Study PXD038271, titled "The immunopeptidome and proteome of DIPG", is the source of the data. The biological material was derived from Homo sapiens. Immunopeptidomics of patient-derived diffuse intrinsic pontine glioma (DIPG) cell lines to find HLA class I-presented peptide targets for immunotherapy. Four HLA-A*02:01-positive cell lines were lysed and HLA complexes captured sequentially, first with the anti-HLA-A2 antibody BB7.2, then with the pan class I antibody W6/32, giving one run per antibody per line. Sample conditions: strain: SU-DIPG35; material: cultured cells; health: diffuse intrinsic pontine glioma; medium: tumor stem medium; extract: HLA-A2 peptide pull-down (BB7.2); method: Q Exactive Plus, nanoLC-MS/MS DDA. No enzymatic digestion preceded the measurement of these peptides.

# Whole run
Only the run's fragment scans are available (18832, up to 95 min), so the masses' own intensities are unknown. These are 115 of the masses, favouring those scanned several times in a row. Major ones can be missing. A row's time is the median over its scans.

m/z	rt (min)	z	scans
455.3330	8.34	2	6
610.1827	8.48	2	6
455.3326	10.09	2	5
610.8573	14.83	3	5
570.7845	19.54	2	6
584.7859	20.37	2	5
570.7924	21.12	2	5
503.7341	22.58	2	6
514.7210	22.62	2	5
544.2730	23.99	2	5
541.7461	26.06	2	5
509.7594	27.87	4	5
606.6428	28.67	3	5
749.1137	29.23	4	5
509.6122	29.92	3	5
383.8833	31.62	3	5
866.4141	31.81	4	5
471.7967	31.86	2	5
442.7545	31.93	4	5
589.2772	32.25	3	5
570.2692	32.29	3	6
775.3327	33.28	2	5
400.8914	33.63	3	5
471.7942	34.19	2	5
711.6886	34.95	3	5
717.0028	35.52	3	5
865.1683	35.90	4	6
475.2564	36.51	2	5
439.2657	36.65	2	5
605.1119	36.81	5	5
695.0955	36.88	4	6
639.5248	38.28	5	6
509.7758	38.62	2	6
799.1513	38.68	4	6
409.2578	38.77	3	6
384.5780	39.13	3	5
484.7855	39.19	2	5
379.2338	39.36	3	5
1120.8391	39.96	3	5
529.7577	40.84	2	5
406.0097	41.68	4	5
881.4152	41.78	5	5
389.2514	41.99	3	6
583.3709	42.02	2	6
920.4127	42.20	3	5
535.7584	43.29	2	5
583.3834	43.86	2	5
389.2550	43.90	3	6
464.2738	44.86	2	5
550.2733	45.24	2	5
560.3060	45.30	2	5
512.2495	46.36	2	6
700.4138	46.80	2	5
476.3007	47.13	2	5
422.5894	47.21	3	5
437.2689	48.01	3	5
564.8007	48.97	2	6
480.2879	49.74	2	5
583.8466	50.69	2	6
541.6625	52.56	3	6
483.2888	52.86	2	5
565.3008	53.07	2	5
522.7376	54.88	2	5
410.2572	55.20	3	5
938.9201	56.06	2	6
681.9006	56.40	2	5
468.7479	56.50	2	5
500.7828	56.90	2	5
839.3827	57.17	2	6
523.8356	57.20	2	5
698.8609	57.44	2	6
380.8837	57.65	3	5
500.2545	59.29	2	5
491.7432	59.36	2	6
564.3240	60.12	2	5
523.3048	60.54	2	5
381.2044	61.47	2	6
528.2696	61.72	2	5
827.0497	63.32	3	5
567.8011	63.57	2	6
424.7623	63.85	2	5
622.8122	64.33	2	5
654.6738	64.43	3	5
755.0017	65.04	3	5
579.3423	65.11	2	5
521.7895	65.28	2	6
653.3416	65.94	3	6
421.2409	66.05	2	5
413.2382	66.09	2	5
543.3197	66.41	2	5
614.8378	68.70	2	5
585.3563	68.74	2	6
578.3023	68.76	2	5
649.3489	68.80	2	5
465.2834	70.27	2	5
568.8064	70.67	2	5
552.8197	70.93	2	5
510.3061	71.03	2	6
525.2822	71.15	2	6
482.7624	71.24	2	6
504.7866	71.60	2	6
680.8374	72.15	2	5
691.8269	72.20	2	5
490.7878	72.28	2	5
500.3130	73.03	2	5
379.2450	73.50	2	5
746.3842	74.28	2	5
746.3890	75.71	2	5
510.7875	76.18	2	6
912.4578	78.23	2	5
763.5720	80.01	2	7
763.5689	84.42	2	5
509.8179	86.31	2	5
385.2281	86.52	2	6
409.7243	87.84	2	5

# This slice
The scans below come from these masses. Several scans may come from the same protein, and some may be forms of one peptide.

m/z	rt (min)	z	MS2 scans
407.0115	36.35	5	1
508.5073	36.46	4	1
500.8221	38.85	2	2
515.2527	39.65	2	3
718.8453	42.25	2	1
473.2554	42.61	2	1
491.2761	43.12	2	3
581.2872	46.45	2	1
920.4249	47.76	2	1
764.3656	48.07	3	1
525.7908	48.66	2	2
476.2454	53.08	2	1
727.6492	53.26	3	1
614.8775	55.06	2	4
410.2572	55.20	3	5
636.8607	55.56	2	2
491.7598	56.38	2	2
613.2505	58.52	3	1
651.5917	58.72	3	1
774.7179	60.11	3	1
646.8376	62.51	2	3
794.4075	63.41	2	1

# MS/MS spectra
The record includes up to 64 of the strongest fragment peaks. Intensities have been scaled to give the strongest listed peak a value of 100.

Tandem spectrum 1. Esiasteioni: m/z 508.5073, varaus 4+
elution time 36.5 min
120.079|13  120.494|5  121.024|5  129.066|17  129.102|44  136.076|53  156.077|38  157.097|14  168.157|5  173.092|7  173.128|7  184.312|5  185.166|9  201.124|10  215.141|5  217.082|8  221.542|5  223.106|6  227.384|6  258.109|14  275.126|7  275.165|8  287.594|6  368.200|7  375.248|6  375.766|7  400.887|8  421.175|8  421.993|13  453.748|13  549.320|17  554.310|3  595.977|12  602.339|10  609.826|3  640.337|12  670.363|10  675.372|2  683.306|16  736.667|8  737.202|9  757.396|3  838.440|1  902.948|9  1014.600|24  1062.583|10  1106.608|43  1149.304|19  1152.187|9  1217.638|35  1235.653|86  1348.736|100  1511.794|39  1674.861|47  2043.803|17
Marked peaks: 129.07 -> int(GA), 129.10 -> a2, 136.08 -> Y immonium, 156.08 -> y1, 157.10 -> b2, 173.13 -> int(SL-CO), 201.12 -> int(SL), 217.08 -> int(ES), 258.11 -> int(GAE), 275.13 -> y2-H2O, 275.17 -> y4(2+), 421.18 -> int(GAEY), 453.75 -> y7(2+), 549.32 -> y4, 683.31 -> b6, 1106.61 -> y9, 1217.64 -> y10-H2O, 1235.65 -> y10, 1348.74 -> y11, 1511.79 -> y12, 1674.86 -> y13
Peptide matches:
#1 VGAEYYLESLNKDKKHH - very strong, 99%
Source protein: NADH dehydrogenase [ubiquinone] 1 beta subcomplex subunit 3 (NDUFB3, O43676)

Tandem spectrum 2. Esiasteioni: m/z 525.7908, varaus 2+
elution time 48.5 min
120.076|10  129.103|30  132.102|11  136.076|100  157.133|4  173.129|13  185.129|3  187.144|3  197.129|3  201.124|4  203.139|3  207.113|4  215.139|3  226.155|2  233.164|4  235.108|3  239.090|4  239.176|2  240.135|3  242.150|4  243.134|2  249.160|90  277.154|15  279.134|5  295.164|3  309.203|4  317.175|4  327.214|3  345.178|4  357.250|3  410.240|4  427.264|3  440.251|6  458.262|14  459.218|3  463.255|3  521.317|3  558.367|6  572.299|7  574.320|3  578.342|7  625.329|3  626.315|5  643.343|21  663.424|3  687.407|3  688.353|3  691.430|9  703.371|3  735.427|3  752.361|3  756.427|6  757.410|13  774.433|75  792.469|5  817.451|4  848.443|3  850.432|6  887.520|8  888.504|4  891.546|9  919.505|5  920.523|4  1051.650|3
Marked peaks: 132.10 -> y1, 136.08 -> Y immonium, 173.13 -> int(LS-CO), 185.13 -> y2-H2O, 201.12 -> int(LS), 203.14 -> y2, 249.16 -> a2, 277.15 -> b2, 345.18 -> int(SEK), 427.26 -> int(KLNA), 458.26 -> int(LSEK), 558.37 -> y5, 687.41 -> y6, 756.43 -> y7-H2O, 757.41 -> y7-NH3, 774.43 -> y7, 848.44 -> b7, 887.52 -> y8, 919.51 -> b8
Peptide matches:
#1 YLSEKLNAL - very strong, 99%
Source protein: Nesprin-1 (SYNE1, Q8NF91)

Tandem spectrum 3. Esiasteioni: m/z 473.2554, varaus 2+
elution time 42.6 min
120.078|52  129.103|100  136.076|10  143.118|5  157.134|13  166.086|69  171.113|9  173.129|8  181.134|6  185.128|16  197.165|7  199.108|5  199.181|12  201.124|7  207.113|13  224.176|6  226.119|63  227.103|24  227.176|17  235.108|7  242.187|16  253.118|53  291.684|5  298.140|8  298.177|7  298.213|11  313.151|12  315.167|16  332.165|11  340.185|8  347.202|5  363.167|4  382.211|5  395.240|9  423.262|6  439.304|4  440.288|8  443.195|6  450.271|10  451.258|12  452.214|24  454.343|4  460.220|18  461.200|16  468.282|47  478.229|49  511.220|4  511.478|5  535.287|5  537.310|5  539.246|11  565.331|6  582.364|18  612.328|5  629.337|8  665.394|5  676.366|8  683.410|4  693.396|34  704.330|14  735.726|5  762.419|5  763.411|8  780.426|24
Marked peaks: 166.09 -> y1, 199.11 -> int(PE-CO), 224.18 -> b2-H2O, 226.12 -> int(PQ), 227.10 -> int(PE), 235.11 -> y2-H2O, 242.19 -> b2, 253.12 -> y2, 313.15 -> int(PQS), 340.19 -> int(LPE), 347.20 -> b6(2+), 363.17 -> y3-H2O, 440.29 -> a4, 450.27 -> b4-H2O, 451.26 -> b4-NH3, 452.21 -> int(PEPQ), 460.22 -> y4-H2O, 461.20 -> y4-NH3, 468.28 -> b4, 478.23 -> y4, 539.25 -> int(PEPQS), 565.33 -> b5, 676.37 -> b6-NH3, 693.40 -> b6, 704.33 -> y6, 762.42 -> b7-H2O, 780.43 -> b7
Peptide matches:
#1 KLPEPQSF - very strong, 99%
Source protein: Spartin (SPART, Q8N0X7)

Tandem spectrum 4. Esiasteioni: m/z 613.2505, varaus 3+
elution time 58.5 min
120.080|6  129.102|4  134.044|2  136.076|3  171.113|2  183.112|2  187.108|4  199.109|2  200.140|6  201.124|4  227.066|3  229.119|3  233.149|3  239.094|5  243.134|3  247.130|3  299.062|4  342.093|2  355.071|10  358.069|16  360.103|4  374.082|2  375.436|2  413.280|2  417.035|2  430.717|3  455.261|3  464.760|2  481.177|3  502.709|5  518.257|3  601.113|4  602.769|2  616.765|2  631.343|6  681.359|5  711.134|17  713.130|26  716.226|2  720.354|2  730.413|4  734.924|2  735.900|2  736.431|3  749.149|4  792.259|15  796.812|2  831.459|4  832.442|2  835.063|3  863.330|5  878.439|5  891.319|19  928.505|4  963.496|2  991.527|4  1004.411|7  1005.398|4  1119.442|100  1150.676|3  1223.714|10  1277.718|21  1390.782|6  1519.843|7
Marked peaks: 134.04 -> y1, 229.12 -> y2-H2O, 247.13 -> y2, 342.09 -> int(EDD-H2O), 360.10 -> int(EDD), 502.71 -> b9(2+), 616.77 -> b11(2+), 792.26 -> b7, 863.33 -> a8, 891.32 -> b8, 1004.41 -> b9, 1119.44 -> b10
Peptide matches:
#1 HDGHDDDVIDIEDDLD - strong, 90%
Source protein: Calnexin (CANX, P27824)
Likely also present: AGKHVPRAVFVDLEPTVIDEVR (4+, m/z 612.58): 518.26 -> y4, 631.34 -> y5, 730.41 -> y6, 831.46 -> y7, 1277.72 -> b12, 1519.84 -> b14

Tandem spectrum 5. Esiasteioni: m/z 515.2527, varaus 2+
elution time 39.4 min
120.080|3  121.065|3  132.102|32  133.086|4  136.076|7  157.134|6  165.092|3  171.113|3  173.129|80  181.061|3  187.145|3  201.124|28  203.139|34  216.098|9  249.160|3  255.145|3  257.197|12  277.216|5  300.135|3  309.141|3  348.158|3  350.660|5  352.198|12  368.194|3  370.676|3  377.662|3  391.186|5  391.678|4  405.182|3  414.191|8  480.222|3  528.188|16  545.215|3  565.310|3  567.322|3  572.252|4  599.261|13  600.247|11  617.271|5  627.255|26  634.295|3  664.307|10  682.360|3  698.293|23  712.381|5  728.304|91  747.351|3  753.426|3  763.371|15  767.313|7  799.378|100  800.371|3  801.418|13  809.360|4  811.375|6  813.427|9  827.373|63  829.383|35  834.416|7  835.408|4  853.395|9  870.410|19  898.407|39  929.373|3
Marked peaks: 132.10 -> y1, 171.11 -> int(VA), 173.13 -> a2, 201.12 -> b2, 203.14 -> y2, 348.16 -> b3, 405.18 -> b7-H2O(2+), 414.19 -> b7(2+), 480.22 -> int(DHQV), 528.19 -> int(M(+15.99)DHQ), 567.32 -> y5, 572.25 -> a5, 600.25 -> b5, 664.31 -> b6-CH4SO, 682.36 -> y6, 728.30 -> b6, 763.37 -> b7-CH4SO, 799.38 -> a7, 809.36 -> b7-H2O, 811.38 -> y7-H2O, 827.37 -> b7, 829.38 -> y7, 834.42 -> b8-CH4SO, 870.41 -> a8, 898.41 -> b8
Peptide matches:
#1 SIM(+15.99)DHQVAL - very strong, 99%
Source protein: Nesprin-1 (SYNE1, Q8NF91)
Likely also present: SQTFVNPHV (2+, m/z 514.76): 216.10 -> b2, 255.15 -> y2, 352.20 -> y3, 565.31 -> y5, 712.38 -> y6, 813.43 -> y7

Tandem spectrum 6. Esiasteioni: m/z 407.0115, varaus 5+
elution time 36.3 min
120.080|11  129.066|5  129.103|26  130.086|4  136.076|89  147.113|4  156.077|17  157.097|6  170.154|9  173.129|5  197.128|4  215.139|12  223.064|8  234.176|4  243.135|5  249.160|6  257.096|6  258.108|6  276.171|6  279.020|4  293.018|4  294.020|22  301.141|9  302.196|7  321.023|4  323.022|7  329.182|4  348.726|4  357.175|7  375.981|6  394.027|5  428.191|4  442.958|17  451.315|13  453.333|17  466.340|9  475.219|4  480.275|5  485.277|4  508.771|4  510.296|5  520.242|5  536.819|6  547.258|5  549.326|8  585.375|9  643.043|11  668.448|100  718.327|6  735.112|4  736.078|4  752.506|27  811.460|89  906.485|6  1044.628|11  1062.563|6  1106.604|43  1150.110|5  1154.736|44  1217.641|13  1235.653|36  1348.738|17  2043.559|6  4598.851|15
The same neutral mass as scan 1, at another charge and at about the same time. Shared peaks include scan 1's b2, y1, y4, y9, y10 and y11.
Marked peaks: 129.10 -> a2, 136.08 -> Y immonium, 156.08 -> y1, 157.10 -> b2, 258.11 -> int(GAE), 329.18 -> a4, 357.18 -> b4, 510.30 -> y8(2+), 520.24 -> b5, 549.33 -> y4, 906.49 -> y7, 1106.60 -> y9, 1217.64 -> y10-H2O, 1235.65 -> y10, 1348.74 -> y11
Peptide matches:
#1 VGAEYYLESLNKDKKHH - very strong, 99%
Source protein: NADH dehydrogenase [ubiquinone] 1 beta subcomplex subunit 3 (NDUFB3, O43676)

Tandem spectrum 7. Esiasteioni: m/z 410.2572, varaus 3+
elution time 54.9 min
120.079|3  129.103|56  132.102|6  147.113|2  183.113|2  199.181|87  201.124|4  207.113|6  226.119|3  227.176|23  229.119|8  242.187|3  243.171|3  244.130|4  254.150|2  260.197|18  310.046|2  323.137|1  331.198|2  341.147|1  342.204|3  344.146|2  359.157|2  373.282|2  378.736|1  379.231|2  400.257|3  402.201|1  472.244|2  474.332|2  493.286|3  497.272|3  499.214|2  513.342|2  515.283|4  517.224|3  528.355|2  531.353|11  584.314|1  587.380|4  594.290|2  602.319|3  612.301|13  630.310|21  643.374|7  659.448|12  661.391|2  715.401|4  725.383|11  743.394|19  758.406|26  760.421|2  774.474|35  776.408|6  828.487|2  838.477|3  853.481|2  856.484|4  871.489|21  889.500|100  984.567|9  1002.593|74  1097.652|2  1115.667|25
Marked peaks: 132.10 -> y1, 199.18 -> a2, 201.12 -> int(ID-CO), 227.18 -> b2, 229.12 -> int(ID), 242.19 -> y2-H2O, 243.17 -> y2-NH3, 244.13 -> int(DK), 260.20 -> y2, 342.20 -> int(LID), 344.15 -> int(IDD), 359.16 -> int(DDK), 373.28 -> y3, 378.74 -> y7-H2O(2+), 379.23 -> y7-NH3(2+), 400.26 -> int(KGTI), 402.20 -> int(DKGT), 472.24 -> int(IDDK), 474.33 -> y4, 493.29 -> y9-NH3(2+), 513.34 -> y5-H2O, 531.35 -> y5, 659.45 -> y6, 774.47 -> y7, 828.49 -> a8, 838.48 -> b8-H2O, 856.48 -> b8, 871.49 -> y8-H2O, 889.50 -> y8, 984.57 -> y9-H2O, 1002.59 -> y9, 1097.65 -> b10, 1115.67 -> y10
Peptide matches:
#1 LLIDDKGTIKL - very strong, 99%
Source protein: Cyclin-dependent kinase 1 (CDK1, P06493)

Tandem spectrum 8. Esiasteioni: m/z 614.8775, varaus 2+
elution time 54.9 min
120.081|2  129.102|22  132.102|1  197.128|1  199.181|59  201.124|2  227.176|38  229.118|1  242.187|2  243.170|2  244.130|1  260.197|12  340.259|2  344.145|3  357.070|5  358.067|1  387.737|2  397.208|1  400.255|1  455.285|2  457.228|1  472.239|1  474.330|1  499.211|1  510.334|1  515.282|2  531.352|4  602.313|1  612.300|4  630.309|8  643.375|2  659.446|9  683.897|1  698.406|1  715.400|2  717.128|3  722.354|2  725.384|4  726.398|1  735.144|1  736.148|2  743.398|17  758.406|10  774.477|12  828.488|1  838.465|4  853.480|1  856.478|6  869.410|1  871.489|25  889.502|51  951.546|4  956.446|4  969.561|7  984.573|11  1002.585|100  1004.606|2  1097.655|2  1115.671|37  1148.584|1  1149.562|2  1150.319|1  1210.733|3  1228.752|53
The same neutral mass as scan 7, in a different charge state and at about the same time. The peaks in common include scan 7's y2, y4, y5, y6, y7, y8, y9 and y10.
Marked peaks: 132.10 -> y1, 199.18 -> a2, 201.12 -> int(ID-CO), 227.18 -> b2, 229.12 -> int(ID), 242.19 -> y2-H2O, 243.17 -> y2-NH3, 244.13 -> int(DK), 260.20 -> y2, 340.26 -> b3, 344.15 -> int(IDD), 387.74 -> y7(2+), 400.26 -> int(KGTI), 455.29 -> b4, 457.23 -> int(LIDD), 472.24 -> int(IDDK), 474.33 -> y4, 531.35 -> y5, 659.45 -> y6, 698.41 -> b6, 774.48 -> y7, 828.49 -> a8, 838.47 -> b8-H2O, 856.48 -> b8, 871.49 -> y8-H2O, 889.50 -> y8, 951.55 -> b9-H2O, 969.56 -> b9, 984.57 -> y9-H2O, 1002.59 -> y9, 1097.66 -> b10, 1115.67 -> y10, 1228.75 -> precursor
Peptide matches:
#1 LLIDDKGTIKL - very strong, 99%
Source protein: Cyclin-dependent kinase 1 (CDK1, P06493)

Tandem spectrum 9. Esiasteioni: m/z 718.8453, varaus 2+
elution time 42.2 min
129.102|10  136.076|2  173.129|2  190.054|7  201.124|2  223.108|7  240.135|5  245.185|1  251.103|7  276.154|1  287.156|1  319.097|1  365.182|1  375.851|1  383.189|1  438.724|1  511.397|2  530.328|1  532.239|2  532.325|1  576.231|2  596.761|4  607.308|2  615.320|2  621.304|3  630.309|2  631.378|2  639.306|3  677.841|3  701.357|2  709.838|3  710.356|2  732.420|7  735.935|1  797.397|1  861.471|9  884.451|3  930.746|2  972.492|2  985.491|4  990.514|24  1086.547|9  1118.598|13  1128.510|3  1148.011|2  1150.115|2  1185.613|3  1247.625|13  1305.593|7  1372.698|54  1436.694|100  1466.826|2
Marked peaks: 190.05 -> b1, 245.19 -> y2, 319.10 -> b2, 383.19 -> b3-CH4SO, 530.33 -> y4, 532.24 -> b8(2+), 576.23 -> b4, 596.76 -> b9(2+), 615.32 -> y10-H2O(2+), 631.38 -> y5, 709.84 -> precursor-H2O(2+), 732.42 -> y6, 861.47 -> y7, 972.49 -> y8-H2O, 990.51 -> y8, 1118.60 -> y9, 1128.51 -> b9-CH4SO, 1247.63 -> y10, 1305.59 -> b10, 1436.69 -> precursor
Peptide matches:
#1 (+42.01)-M(+15.99)EKEETTRELL - very strong, 99%
Source protein: Neuroblast differentiation-associated protein AHNAK (AHNAK, Q09666)

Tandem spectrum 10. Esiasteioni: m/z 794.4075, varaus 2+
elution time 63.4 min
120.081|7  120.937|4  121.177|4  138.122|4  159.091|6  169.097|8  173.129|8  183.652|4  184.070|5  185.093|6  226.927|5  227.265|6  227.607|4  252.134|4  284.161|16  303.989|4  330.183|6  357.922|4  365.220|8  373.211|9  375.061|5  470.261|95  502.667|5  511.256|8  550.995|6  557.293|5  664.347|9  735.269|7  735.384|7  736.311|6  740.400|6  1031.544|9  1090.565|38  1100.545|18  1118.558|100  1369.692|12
Marked peaks: 120.08 -> F immonium, 185.09 -> b2, 252.13 -> int(PPG), 284.16 -> b3, 365.22 -> int(PPGL), 373.21 -> y4, 470.26 -> y5, 557.29 -> y6, 740.40 -> b8, 1090.57 -> a12, 1100.55 -> b12-H2O, 1118.56 -> b12, 1369.69 -> b15
Peptide matches:
#1 (+42.01)-AAVGRVGSFGSSPPGLS - strong, 90%
Source protein: Cytoplasmic dynein 1 light intermediate chain 1 (DYNC1LI1, Q9Y6G9)

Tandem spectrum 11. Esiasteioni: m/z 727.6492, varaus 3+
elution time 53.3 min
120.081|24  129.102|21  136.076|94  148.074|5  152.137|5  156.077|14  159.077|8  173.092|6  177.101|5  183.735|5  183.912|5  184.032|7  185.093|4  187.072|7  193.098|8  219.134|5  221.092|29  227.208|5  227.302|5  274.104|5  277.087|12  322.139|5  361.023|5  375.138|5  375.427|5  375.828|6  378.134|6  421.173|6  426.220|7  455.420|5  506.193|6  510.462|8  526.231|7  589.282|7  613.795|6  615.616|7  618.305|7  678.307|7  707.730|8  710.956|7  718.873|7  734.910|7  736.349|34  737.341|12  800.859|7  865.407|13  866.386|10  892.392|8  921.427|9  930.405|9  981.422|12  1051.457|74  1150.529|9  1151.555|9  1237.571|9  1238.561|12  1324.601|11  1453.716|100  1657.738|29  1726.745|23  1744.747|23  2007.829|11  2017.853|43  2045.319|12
Marked peaks: 120.08 -> F immonium, 136.08 -> Y immonium, 156.08 -> y1, 159.08 -> int(GT), 187.07 -> int(GE), 193.10 -> a2, 221.09 -> b2, 274.10 -> int(GTD), 322.14 -> b3, 421.17 -> int(SGEF), 426.22 -> y3, 506.19 -> b5-H2O, 526.23 -> y8(2+), 589.28 -> y4, 736.35 -> y5, 800.86 -> y13(2+), 865.41 -> y6, 930.41 -> y16(2+), 1051.46 -> y8, 1150.53 -> y9, 1237.57 -> y10, 1324.60 -> y11, 1657.74 -> y14, 1726.75 -> y15-H2O, 1744.75 -> y15, 2007.83 -> b18-H2O, 2017.85 -> y18
Peptide matches:
#1 YGTDSGEFSSVGEEFYRNH - very strong, 99%
Source protein: Spartin (SPART, Q8N0X7)

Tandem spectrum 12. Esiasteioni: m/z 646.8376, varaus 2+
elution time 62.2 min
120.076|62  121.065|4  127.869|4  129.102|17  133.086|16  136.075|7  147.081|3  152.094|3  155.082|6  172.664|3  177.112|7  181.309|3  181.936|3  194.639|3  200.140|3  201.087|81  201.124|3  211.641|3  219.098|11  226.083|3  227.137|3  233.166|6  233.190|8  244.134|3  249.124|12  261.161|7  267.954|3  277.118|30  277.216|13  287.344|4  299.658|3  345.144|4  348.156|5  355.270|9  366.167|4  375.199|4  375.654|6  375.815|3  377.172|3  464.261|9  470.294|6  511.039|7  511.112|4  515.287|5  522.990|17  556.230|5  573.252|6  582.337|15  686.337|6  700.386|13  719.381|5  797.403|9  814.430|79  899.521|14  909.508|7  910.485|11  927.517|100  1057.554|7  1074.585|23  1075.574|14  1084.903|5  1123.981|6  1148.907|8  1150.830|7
Marked peaks: 201.09 -> y2-H2O, 219.10 -> y2, 233.17 -> int(LF-CO), 249.12 -> int(FE-CO), 261.16 -> int(LF), 277.12 -> int(FE), 348.16 -> y3-H2O, 355.27 -> b3, 366.17 -> y3, 464.26 -> b8(2+), 470.29 -> b4, 700.39 -> b6, 797.40 -> b7-NH3, 814.43 -> b7, 899.52 -> a8, 909.51 -> b8-H2O, 910.49 -> b8-NH3, 927.52 -> b8, 1057.55 -> b9-NH3, 1074.59 -> b9
Peptide matches:
#1 KILDTENLFEA - very strong, 99%
Source protein: Nesprin-1 (SYNE1, Q8NF91)

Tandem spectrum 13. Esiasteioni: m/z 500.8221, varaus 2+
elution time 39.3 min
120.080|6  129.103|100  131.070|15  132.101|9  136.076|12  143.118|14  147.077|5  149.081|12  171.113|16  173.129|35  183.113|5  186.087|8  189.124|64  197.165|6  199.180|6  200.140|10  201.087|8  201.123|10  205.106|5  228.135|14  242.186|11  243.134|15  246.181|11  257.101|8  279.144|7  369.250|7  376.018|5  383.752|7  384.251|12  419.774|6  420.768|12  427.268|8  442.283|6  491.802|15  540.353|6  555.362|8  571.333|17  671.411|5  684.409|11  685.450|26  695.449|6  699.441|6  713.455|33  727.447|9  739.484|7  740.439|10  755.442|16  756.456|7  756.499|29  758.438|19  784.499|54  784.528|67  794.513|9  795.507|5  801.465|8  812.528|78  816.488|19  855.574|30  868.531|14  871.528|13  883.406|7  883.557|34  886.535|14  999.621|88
Marked peaks: 171.11 -> y2-H2O, 189.12 -> y2, 242.19 -> b2, 442.28 -> b8(2+), 695.45 -> b6-H2O, 713.46 -> b6, 784.53 -> a7, 794.51 -> b7-H2O, 795.51 -> b7-NH3, 812.53 -> b7, 883.56 -> b8
Peptide matches:
#1 KLKETLVAV - very strong, 98%
Source protein: Nesprin-1 (SYNE1, Q8NF91)
Likely also present: KLNAKLAEL (2+, m/z 500.32): 132.10 -> y1, 427.27 -> b4, 555.36 -> b5, 739.48 -> b7, 758.44 -> y7, 868.53 -> b8, 871.53 -> y8

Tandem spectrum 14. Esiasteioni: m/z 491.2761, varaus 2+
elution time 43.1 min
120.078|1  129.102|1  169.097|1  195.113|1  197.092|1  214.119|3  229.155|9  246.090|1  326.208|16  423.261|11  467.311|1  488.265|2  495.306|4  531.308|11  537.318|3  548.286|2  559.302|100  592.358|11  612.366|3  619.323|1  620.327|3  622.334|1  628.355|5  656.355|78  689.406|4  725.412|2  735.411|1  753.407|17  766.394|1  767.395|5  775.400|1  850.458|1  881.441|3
Marked peaks: 169.10 -> int(AP), 195.11 -> int(PP), 229.16 -> y2, 326.21 -> y3, 423.26 -> y4, 488.27 -> b4, 495.31 -> b5-CH4SO, 531.31 -> a5, 559.30 -> b5, 592.36 -> b6-CH4SO, 628.36 -> a6, 656.36 -> b6, 689.41 -> b7-CH4SO, 725.41 -> a7, 753.41 -> b7, 850.46 -> b8
Peptide matches:
#1 M(+15.99)IRAAPPPL - strong, 90%
#2 SLARMPPPL - very weak, 5%
The evidence is split between these peptides.
Source protein: Lysosomal protective protein (CTSA, P10619)

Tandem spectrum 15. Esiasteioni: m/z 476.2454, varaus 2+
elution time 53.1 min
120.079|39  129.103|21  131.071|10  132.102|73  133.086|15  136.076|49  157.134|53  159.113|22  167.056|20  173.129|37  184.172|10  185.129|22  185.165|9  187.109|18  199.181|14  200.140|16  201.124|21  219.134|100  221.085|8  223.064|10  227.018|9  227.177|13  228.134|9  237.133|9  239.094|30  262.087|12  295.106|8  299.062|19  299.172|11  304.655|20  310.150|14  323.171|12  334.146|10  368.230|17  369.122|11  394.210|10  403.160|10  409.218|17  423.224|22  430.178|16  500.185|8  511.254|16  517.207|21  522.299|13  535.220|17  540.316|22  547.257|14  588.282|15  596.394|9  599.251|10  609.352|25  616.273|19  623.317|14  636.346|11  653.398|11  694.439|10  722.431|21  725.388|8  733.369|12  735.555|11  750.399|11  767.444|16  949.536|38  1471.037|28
Marked peaks: 132.10 -> y1, 159.11 -> a2, 187.11 -> b2, 201.12 -> y2-H2O, 219.13 -> y2, 334.15 -> b3, 430.18 -> b4-H2O, 517.21 -> b5-H2O, 535.22 -> b5, 616.27 -> b6-H2O, 733.37 -> b7
Peptide matches:
#1 SVM(+15.99)NSVVSL - very strong, 99%
Source protein: Eukaryotic translation initiation factor 3 subunit M (EIF3M, Q7L2H7)

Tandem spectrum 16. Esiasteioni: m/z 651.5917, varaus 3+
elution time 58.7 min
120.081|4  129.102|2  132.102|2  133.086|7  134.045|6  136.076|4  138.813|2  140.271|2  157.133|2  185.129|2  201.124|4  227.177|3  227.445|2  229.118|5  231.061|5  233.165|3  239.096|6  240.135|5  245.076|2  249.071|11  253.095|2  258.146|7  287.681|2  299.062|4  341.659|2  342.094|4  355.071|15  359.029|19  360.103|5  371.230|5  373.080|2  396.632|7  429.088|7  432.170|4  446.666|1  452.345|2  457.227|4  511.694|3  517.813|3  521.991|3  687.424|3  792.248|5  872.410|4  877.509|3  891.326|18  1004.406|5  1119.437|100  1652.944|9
Against scan 4, this peptide measures about 115.02 Da heavier. The peaks in common include scan 4's b7, b8, b9, b10 and y1.
Marked peaks: 134.05 -> y1, 201.12 -> int(ID-CO), 229.12 -> int(ID), 231.06 -> y2-H2O, 245.08 -> int(ED), 249.07 -> y2, 253.10 -> b2, 342.09 -> int(EDD-H2O), 360.10 -> int(EDD), 396.63 -> b7(2+), 792.25 -> b7, 891.33 -> b8, 1004.41 -> b9, 1119.44 -> b10
Peptide matches:
#1 HDGHDDDVIDIEDDLDD - strong, 90%
Source protein: Calnexin (CANX, P27824)

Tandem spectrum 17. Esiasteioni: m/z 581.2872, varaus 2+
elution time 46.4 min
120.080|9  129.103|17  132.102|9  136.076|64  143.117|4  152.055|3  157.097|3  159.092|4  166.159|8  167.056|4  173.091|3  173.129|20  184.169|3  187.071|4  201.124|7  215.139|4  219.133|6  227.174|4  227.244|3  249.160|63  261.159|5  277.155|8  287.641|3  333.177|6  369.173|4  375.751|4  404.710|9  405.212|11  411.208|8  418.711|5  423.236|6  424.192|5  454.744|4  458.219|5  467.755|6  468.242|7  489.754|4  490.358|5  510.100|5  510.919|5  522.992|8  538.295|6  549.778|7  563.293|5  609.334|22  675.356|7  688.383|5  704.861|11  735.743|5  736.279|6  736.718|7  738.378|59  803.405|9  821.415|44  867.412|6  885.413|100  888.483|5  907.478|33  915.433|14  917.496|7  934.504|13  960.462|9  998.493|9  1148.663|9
Marked peaks: 132.10 -> y1, 136.08 -> Y immonium, 201.12 -> y2-H2O, 219.13 -> y2, 249.16 -> a2, 277.16 -> b2, 424.19 -> b3, 538.30 -> y4, 609.33 -> y5, 738.38 -> y6, 821.42 -> y7-CH4SO, 867.41 -> y7-H2O, 885.41 -> y7, 934.50 -> y8-CH4SO, 998.49 -> y8
Peptide matches:
#1 YLM(+15.99)EARYSL - very strong, 99%
Source protein: Nesprin-1 (SYNE1, Q8NF91)

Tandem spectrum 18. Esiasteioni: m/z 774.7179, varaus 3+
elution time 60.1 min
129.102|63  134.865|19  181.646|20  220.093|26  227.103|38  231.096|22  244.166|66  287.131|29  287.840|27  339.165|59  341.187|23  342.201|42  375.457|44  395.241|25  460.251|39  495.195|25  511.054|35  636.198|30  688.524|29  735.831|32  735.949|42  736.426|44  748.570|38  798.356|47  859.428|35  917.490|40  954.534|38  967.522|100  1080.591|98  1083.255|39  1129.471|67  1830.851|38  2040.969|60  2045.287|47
Marked peaks: 220.09 -> y2, 342.20 -> int(LID), 495.20 -> y5, 798.36 -> y7, 967.52 -> b9, 1080.59 -> b10, 1129.47 -> y10
Peptide matches:
#1 KQPTLQAAELIDSEFRAGM(+15.99)SN - strong, 90%
Source protein: TATA-binding protein-associated factor 172 (BTAF1, O14981)

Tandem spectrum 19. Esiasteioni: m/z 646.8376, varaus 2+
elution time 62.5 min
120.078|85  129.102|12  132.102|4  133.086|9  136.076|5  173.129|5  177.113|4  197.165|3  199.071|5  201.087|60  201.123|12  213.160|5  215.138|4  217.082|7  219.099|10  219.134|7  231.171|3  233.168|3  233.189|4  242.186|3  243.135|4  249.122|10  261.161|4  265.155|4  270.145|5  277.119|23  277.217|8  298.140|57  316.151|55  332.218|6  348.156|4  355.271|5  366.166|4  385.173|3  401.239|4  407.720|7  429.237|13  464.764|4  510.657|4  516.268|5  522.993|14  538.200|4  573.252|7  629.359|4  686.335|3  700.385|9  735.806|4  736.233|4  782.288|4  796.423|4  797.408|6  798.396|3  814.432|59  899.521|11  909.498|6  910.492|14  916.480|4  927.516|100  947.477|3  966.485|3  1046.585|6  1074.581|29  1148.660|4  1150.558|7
The same precursor as scan 12 and at about the same time. Recurring here: scan 12's b3, b6, b7, b8, b9, y2 and y3.
Marked peaks: 199.07 -> int(DT-H2O), 201.09 -> y2-H2O, 217.08 -> int(DT), 219.10 -> y2, 233.17 -> int(LF-CO), 242.19 -> b2, 249.12 -> int(FE-CO), 261.16 -> int(LF), 277.12 -> int(FE), 348.16 -> y3-H2O, 355.27 -> b3, 366.17 -> y3, 407.72 -> b7(2+), 700.39 -> b6, 796.42 -> b7-H2O, 797.41 -> b7-NH3, 814.43 -> b7, 899.52 -> a8, 909.50 -> b8-H2O, 910.49 -> b8-NH3, 927.52 -> b8, 1046.59 -> a9, 1074.58 -> b9
Peptide matches:
#1 KILDTENLFEA - very strong, 99%
Source protein: Nesprin-1 (SYNE1, Q8NF91)

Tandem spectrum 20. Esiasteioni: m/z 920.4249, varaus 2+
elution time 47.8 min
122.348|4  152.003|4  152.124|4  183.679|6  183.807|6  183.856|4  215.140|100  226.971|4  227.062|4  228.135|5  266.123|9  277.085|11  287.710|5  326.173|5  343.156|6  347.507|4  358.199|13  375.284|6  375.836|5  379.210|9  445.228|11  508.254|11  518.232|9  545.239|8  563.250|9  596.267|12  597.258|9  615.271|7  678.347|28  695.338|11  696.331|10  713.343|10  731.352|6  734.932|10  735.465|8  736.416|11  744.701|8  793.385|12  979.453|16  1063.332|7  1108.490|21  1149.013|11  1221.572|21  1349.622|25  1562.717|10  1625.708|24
Marked peaks: 215.14 -> y2, 266.12 -> b2, 277.09 -> int(M(+15.99)E), 326.17 -> y3-H2O, 379.21 -> b3, 508.25 -> b4, 518.23 -> int(ELQM(+15.99)), 678.35 -> b6, 793.39 -> b7, 979.45 -> b9, 1108.49 -> b10, 1221.57 -> b11, 1349.62 -> b12, 1625.71 -> b14
Peptide matches:
#1 HQIEAVDGEELQM(+15.99)EPV - very strong, 99%
Source protein: Prenylated Rab acceptor protein 1 (RABAC1, Q9UI14)

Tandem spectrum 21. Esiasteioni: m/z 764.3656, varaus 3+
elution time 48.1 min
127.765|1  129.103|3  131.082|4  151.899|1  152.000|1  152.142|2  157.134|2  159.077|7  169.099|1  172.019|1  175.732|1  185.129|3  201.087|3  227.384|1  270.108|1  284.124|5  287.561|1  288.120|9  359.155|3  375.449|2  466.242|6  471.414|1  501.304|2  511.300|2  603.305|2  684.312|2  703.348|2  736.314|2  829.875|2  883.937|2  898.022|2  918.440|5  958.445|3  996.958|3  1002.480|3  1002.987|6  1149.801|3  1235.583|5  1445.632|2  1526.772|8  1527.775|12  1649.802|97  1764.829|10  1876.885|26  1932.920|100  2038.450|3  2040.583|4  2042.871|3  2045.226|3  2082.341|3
Marked peaks: 131.08 -> a2, 159.08 -> b2, 169.10 -> int(AP), 201.09 -> int(AE), 270.11 -> b3-H2O, 284.12 -> int(PAD), 288.12 -> b3, 359.16 -> b4, 466.24 -> y4, 703.35 -> y13(2+), 918.44 -> y17(2+), 958.45 -> y18-NH3(2+), 1002.48 -> y19(2+), 1002.99 -> y19(2+)+i, 1235.58 -> y11, 1649.80 -> y15, 1764.83 -> y16, 1932.92 -> y18
Peptide matches:
#1 SAEAPADPFAVPEGRSQDARGY - strong, 90%
Source protein: Type-1 angiotensin II receptor-associated protein (AGTRAP, Q6RW13)

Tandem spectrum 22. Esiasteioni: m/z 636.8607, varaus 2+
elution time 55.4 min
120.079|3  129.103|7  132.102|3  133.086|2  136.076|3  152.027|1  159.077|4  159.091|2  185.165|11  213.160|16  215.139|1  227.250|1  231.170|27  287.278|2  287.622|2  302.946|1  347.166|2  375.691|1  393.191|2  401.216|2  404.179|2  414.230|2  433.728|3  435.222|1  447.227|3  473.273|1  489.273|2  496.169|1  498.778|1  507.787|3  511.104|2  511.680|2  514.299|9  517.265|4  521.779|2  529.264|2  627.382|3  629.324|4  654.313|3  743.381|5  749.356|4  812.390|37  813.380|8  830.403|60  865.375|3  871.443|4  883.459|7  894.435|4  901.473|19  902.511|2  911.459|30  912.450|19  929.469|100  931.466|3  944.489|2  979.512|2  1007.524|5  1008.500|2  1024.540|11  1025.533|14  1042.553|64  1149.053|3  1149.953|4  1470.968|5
Marked peaks: 132.10 -> y1, 159.08 -> b2, 213.16 -> y2-H2O, 231.17 -> y2, 401.22 -> b5, 514.30 -> b6, 521.78 -> b11(2+), 629.32 -> b7, 812.39 -> b9-H2O, 813.38 -> b9-NH3, 830.40 -> b9, 901.47 -> a10, 911.46 -> b10-H2O, 912.45 -> b10-NH3, 929.47 -> b10, 1024.54 -> b11-H2O, 1025.53 -> b11-NH3, 1042.55 -> b11
Peptide matches:
#1 ASGGKIDNSVLVL - very strong, 99%
Source protein: Apoptosis-inducing factor 1, mitochondrial (AIFM1, O95831)

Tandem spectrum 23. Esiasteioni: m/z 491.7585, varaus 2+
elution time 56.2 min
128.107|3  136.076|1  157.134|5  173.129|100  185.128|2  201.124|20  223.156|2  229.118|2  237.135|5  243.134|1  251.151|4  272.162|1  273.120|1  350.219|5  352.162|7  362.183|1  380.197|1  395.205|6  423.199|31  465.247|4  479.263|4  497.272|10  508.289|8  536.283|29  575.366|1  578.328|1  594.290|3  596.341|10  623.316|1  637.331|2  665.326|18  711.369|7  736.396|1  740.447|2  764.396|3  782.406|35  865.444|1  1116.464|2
Marked peaks: 157.13 -> int(LA-CO), 173.13 -> a2, 185.13 -> int(LA), 201.12 -> b2, 223.16 -> int(HI-CO), 229.12 -> y2-H2O, 237.14 -> int(VH), 243.13 -> int(IE), 251.15 -> int(HI), 272.16 -> b3, 350.22 -> int(VHI), 352.16 -> int(DVH), 423.20 -> int(ADVH), 465.25 -> int(DVHI), 479.26 -> y4-H2O, 497.27 -> y4, 578.33 -> y5-H2O, 596.34 -> y5, 623.32 -> b6, 711.37 -> y6, 736.40 -> b7, 764.40 -> y7-H2O, 782.41 -> y7, 865.44 -> b8
Peptide matches:
#1 SLADVHIEV - very strong, 99%
Source protein: TATA-binding protein-associated factor 172 (BTAF1, O14981)

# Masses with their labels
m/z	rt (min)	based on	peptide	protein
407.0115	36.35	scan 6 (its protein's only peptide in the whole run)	VGAEYYLESLNKDKKHH	NDUFB3 (rests on one peptide)
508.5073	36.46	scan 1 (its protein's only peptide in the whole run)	VGAEYYLESLNKDKKHH	NDUFB3 (rests on one peptide)
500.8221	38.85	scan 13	KLKETLVAV	SYNE1
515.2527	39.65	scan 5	SIM(+15.99)DHQVAL	SYNE1
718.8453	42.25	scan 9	(+42.01)-M(+15.99)EKEETTRELL	AHNAK
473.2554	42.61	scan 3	KLPEPQSF	SPART
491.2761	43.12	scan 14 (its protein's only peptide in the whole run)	M(+15.99)IRAAPPPL	CTSA (rests on one peptide)
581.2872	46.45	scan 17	YLM(+15.99)EARYSL	SYNE1
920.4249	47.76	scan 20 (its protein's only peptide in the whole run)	HQIEAVDGEELQM(+15.99)EPV	RABAC1 (rests on one peptide)
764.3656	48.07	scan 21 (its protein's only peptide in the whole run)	SAEAPADPFAVPEGRSQDARGY	AGTRAP (rests on one peptide)
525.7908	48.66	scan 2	YLSEKLNAL	SYNE1
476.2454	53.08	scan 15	SVM(+15.99)NSVVSL	EIF3M
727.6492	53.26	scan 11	YGTDSGEFSSVGEEFYRNH	SPART
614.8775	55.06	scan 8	LLIDDKGTIKL	CDK1
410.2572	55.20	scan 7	LLIDDKGTIKL	CDK1
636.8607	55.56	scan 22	ASGGKIDNSVLVL	AIFM1
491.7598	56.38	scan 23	SLADVHIEV	BTAF1
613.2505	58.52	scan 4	HDGHDDDVIDIEDDLD	CANX
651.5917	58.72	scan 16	HDGHDDDVIDIEDDLDD	CANX
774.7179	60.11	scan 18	KQPTLQAAELIDSEFRAGM(+15.99)SN	BTAF1
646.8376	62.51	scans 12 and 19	KILDTENLFEA	SYNE1
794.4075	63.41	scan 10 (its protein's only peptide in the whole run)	(+42.01)-AAVGRVGSFGSSPPGLS	DYNC1LI1 (rests on one peptide)

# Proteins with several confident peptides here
- Scans 2, 5, 12, 13, 17 and 19: 5 peptides of Nesprin-1 (SYNE1, Q8NF91). These scans cover residues 1261-1271, 1795-1803, 4640-4648, 7145-7153 and 7879-7887 of its 8797 residues.
- Scans 3 and 11: 2 peptides of Spartin (SPART, Q8N0X7). These scans cover residues 125-132 and 187-205 of its 666 residues.
- Scans 4 and 16: 2 peptides of Calnexin (CANX, P27824). These scans cover residues 21-37 of its 592 residues.
- Scans 18 and 23: 2 peptides of TATA-binding protein-associated factor 172 (BTAF1, O14981). These scans cover residues 186-206 and 784-792 of its 1849 residues.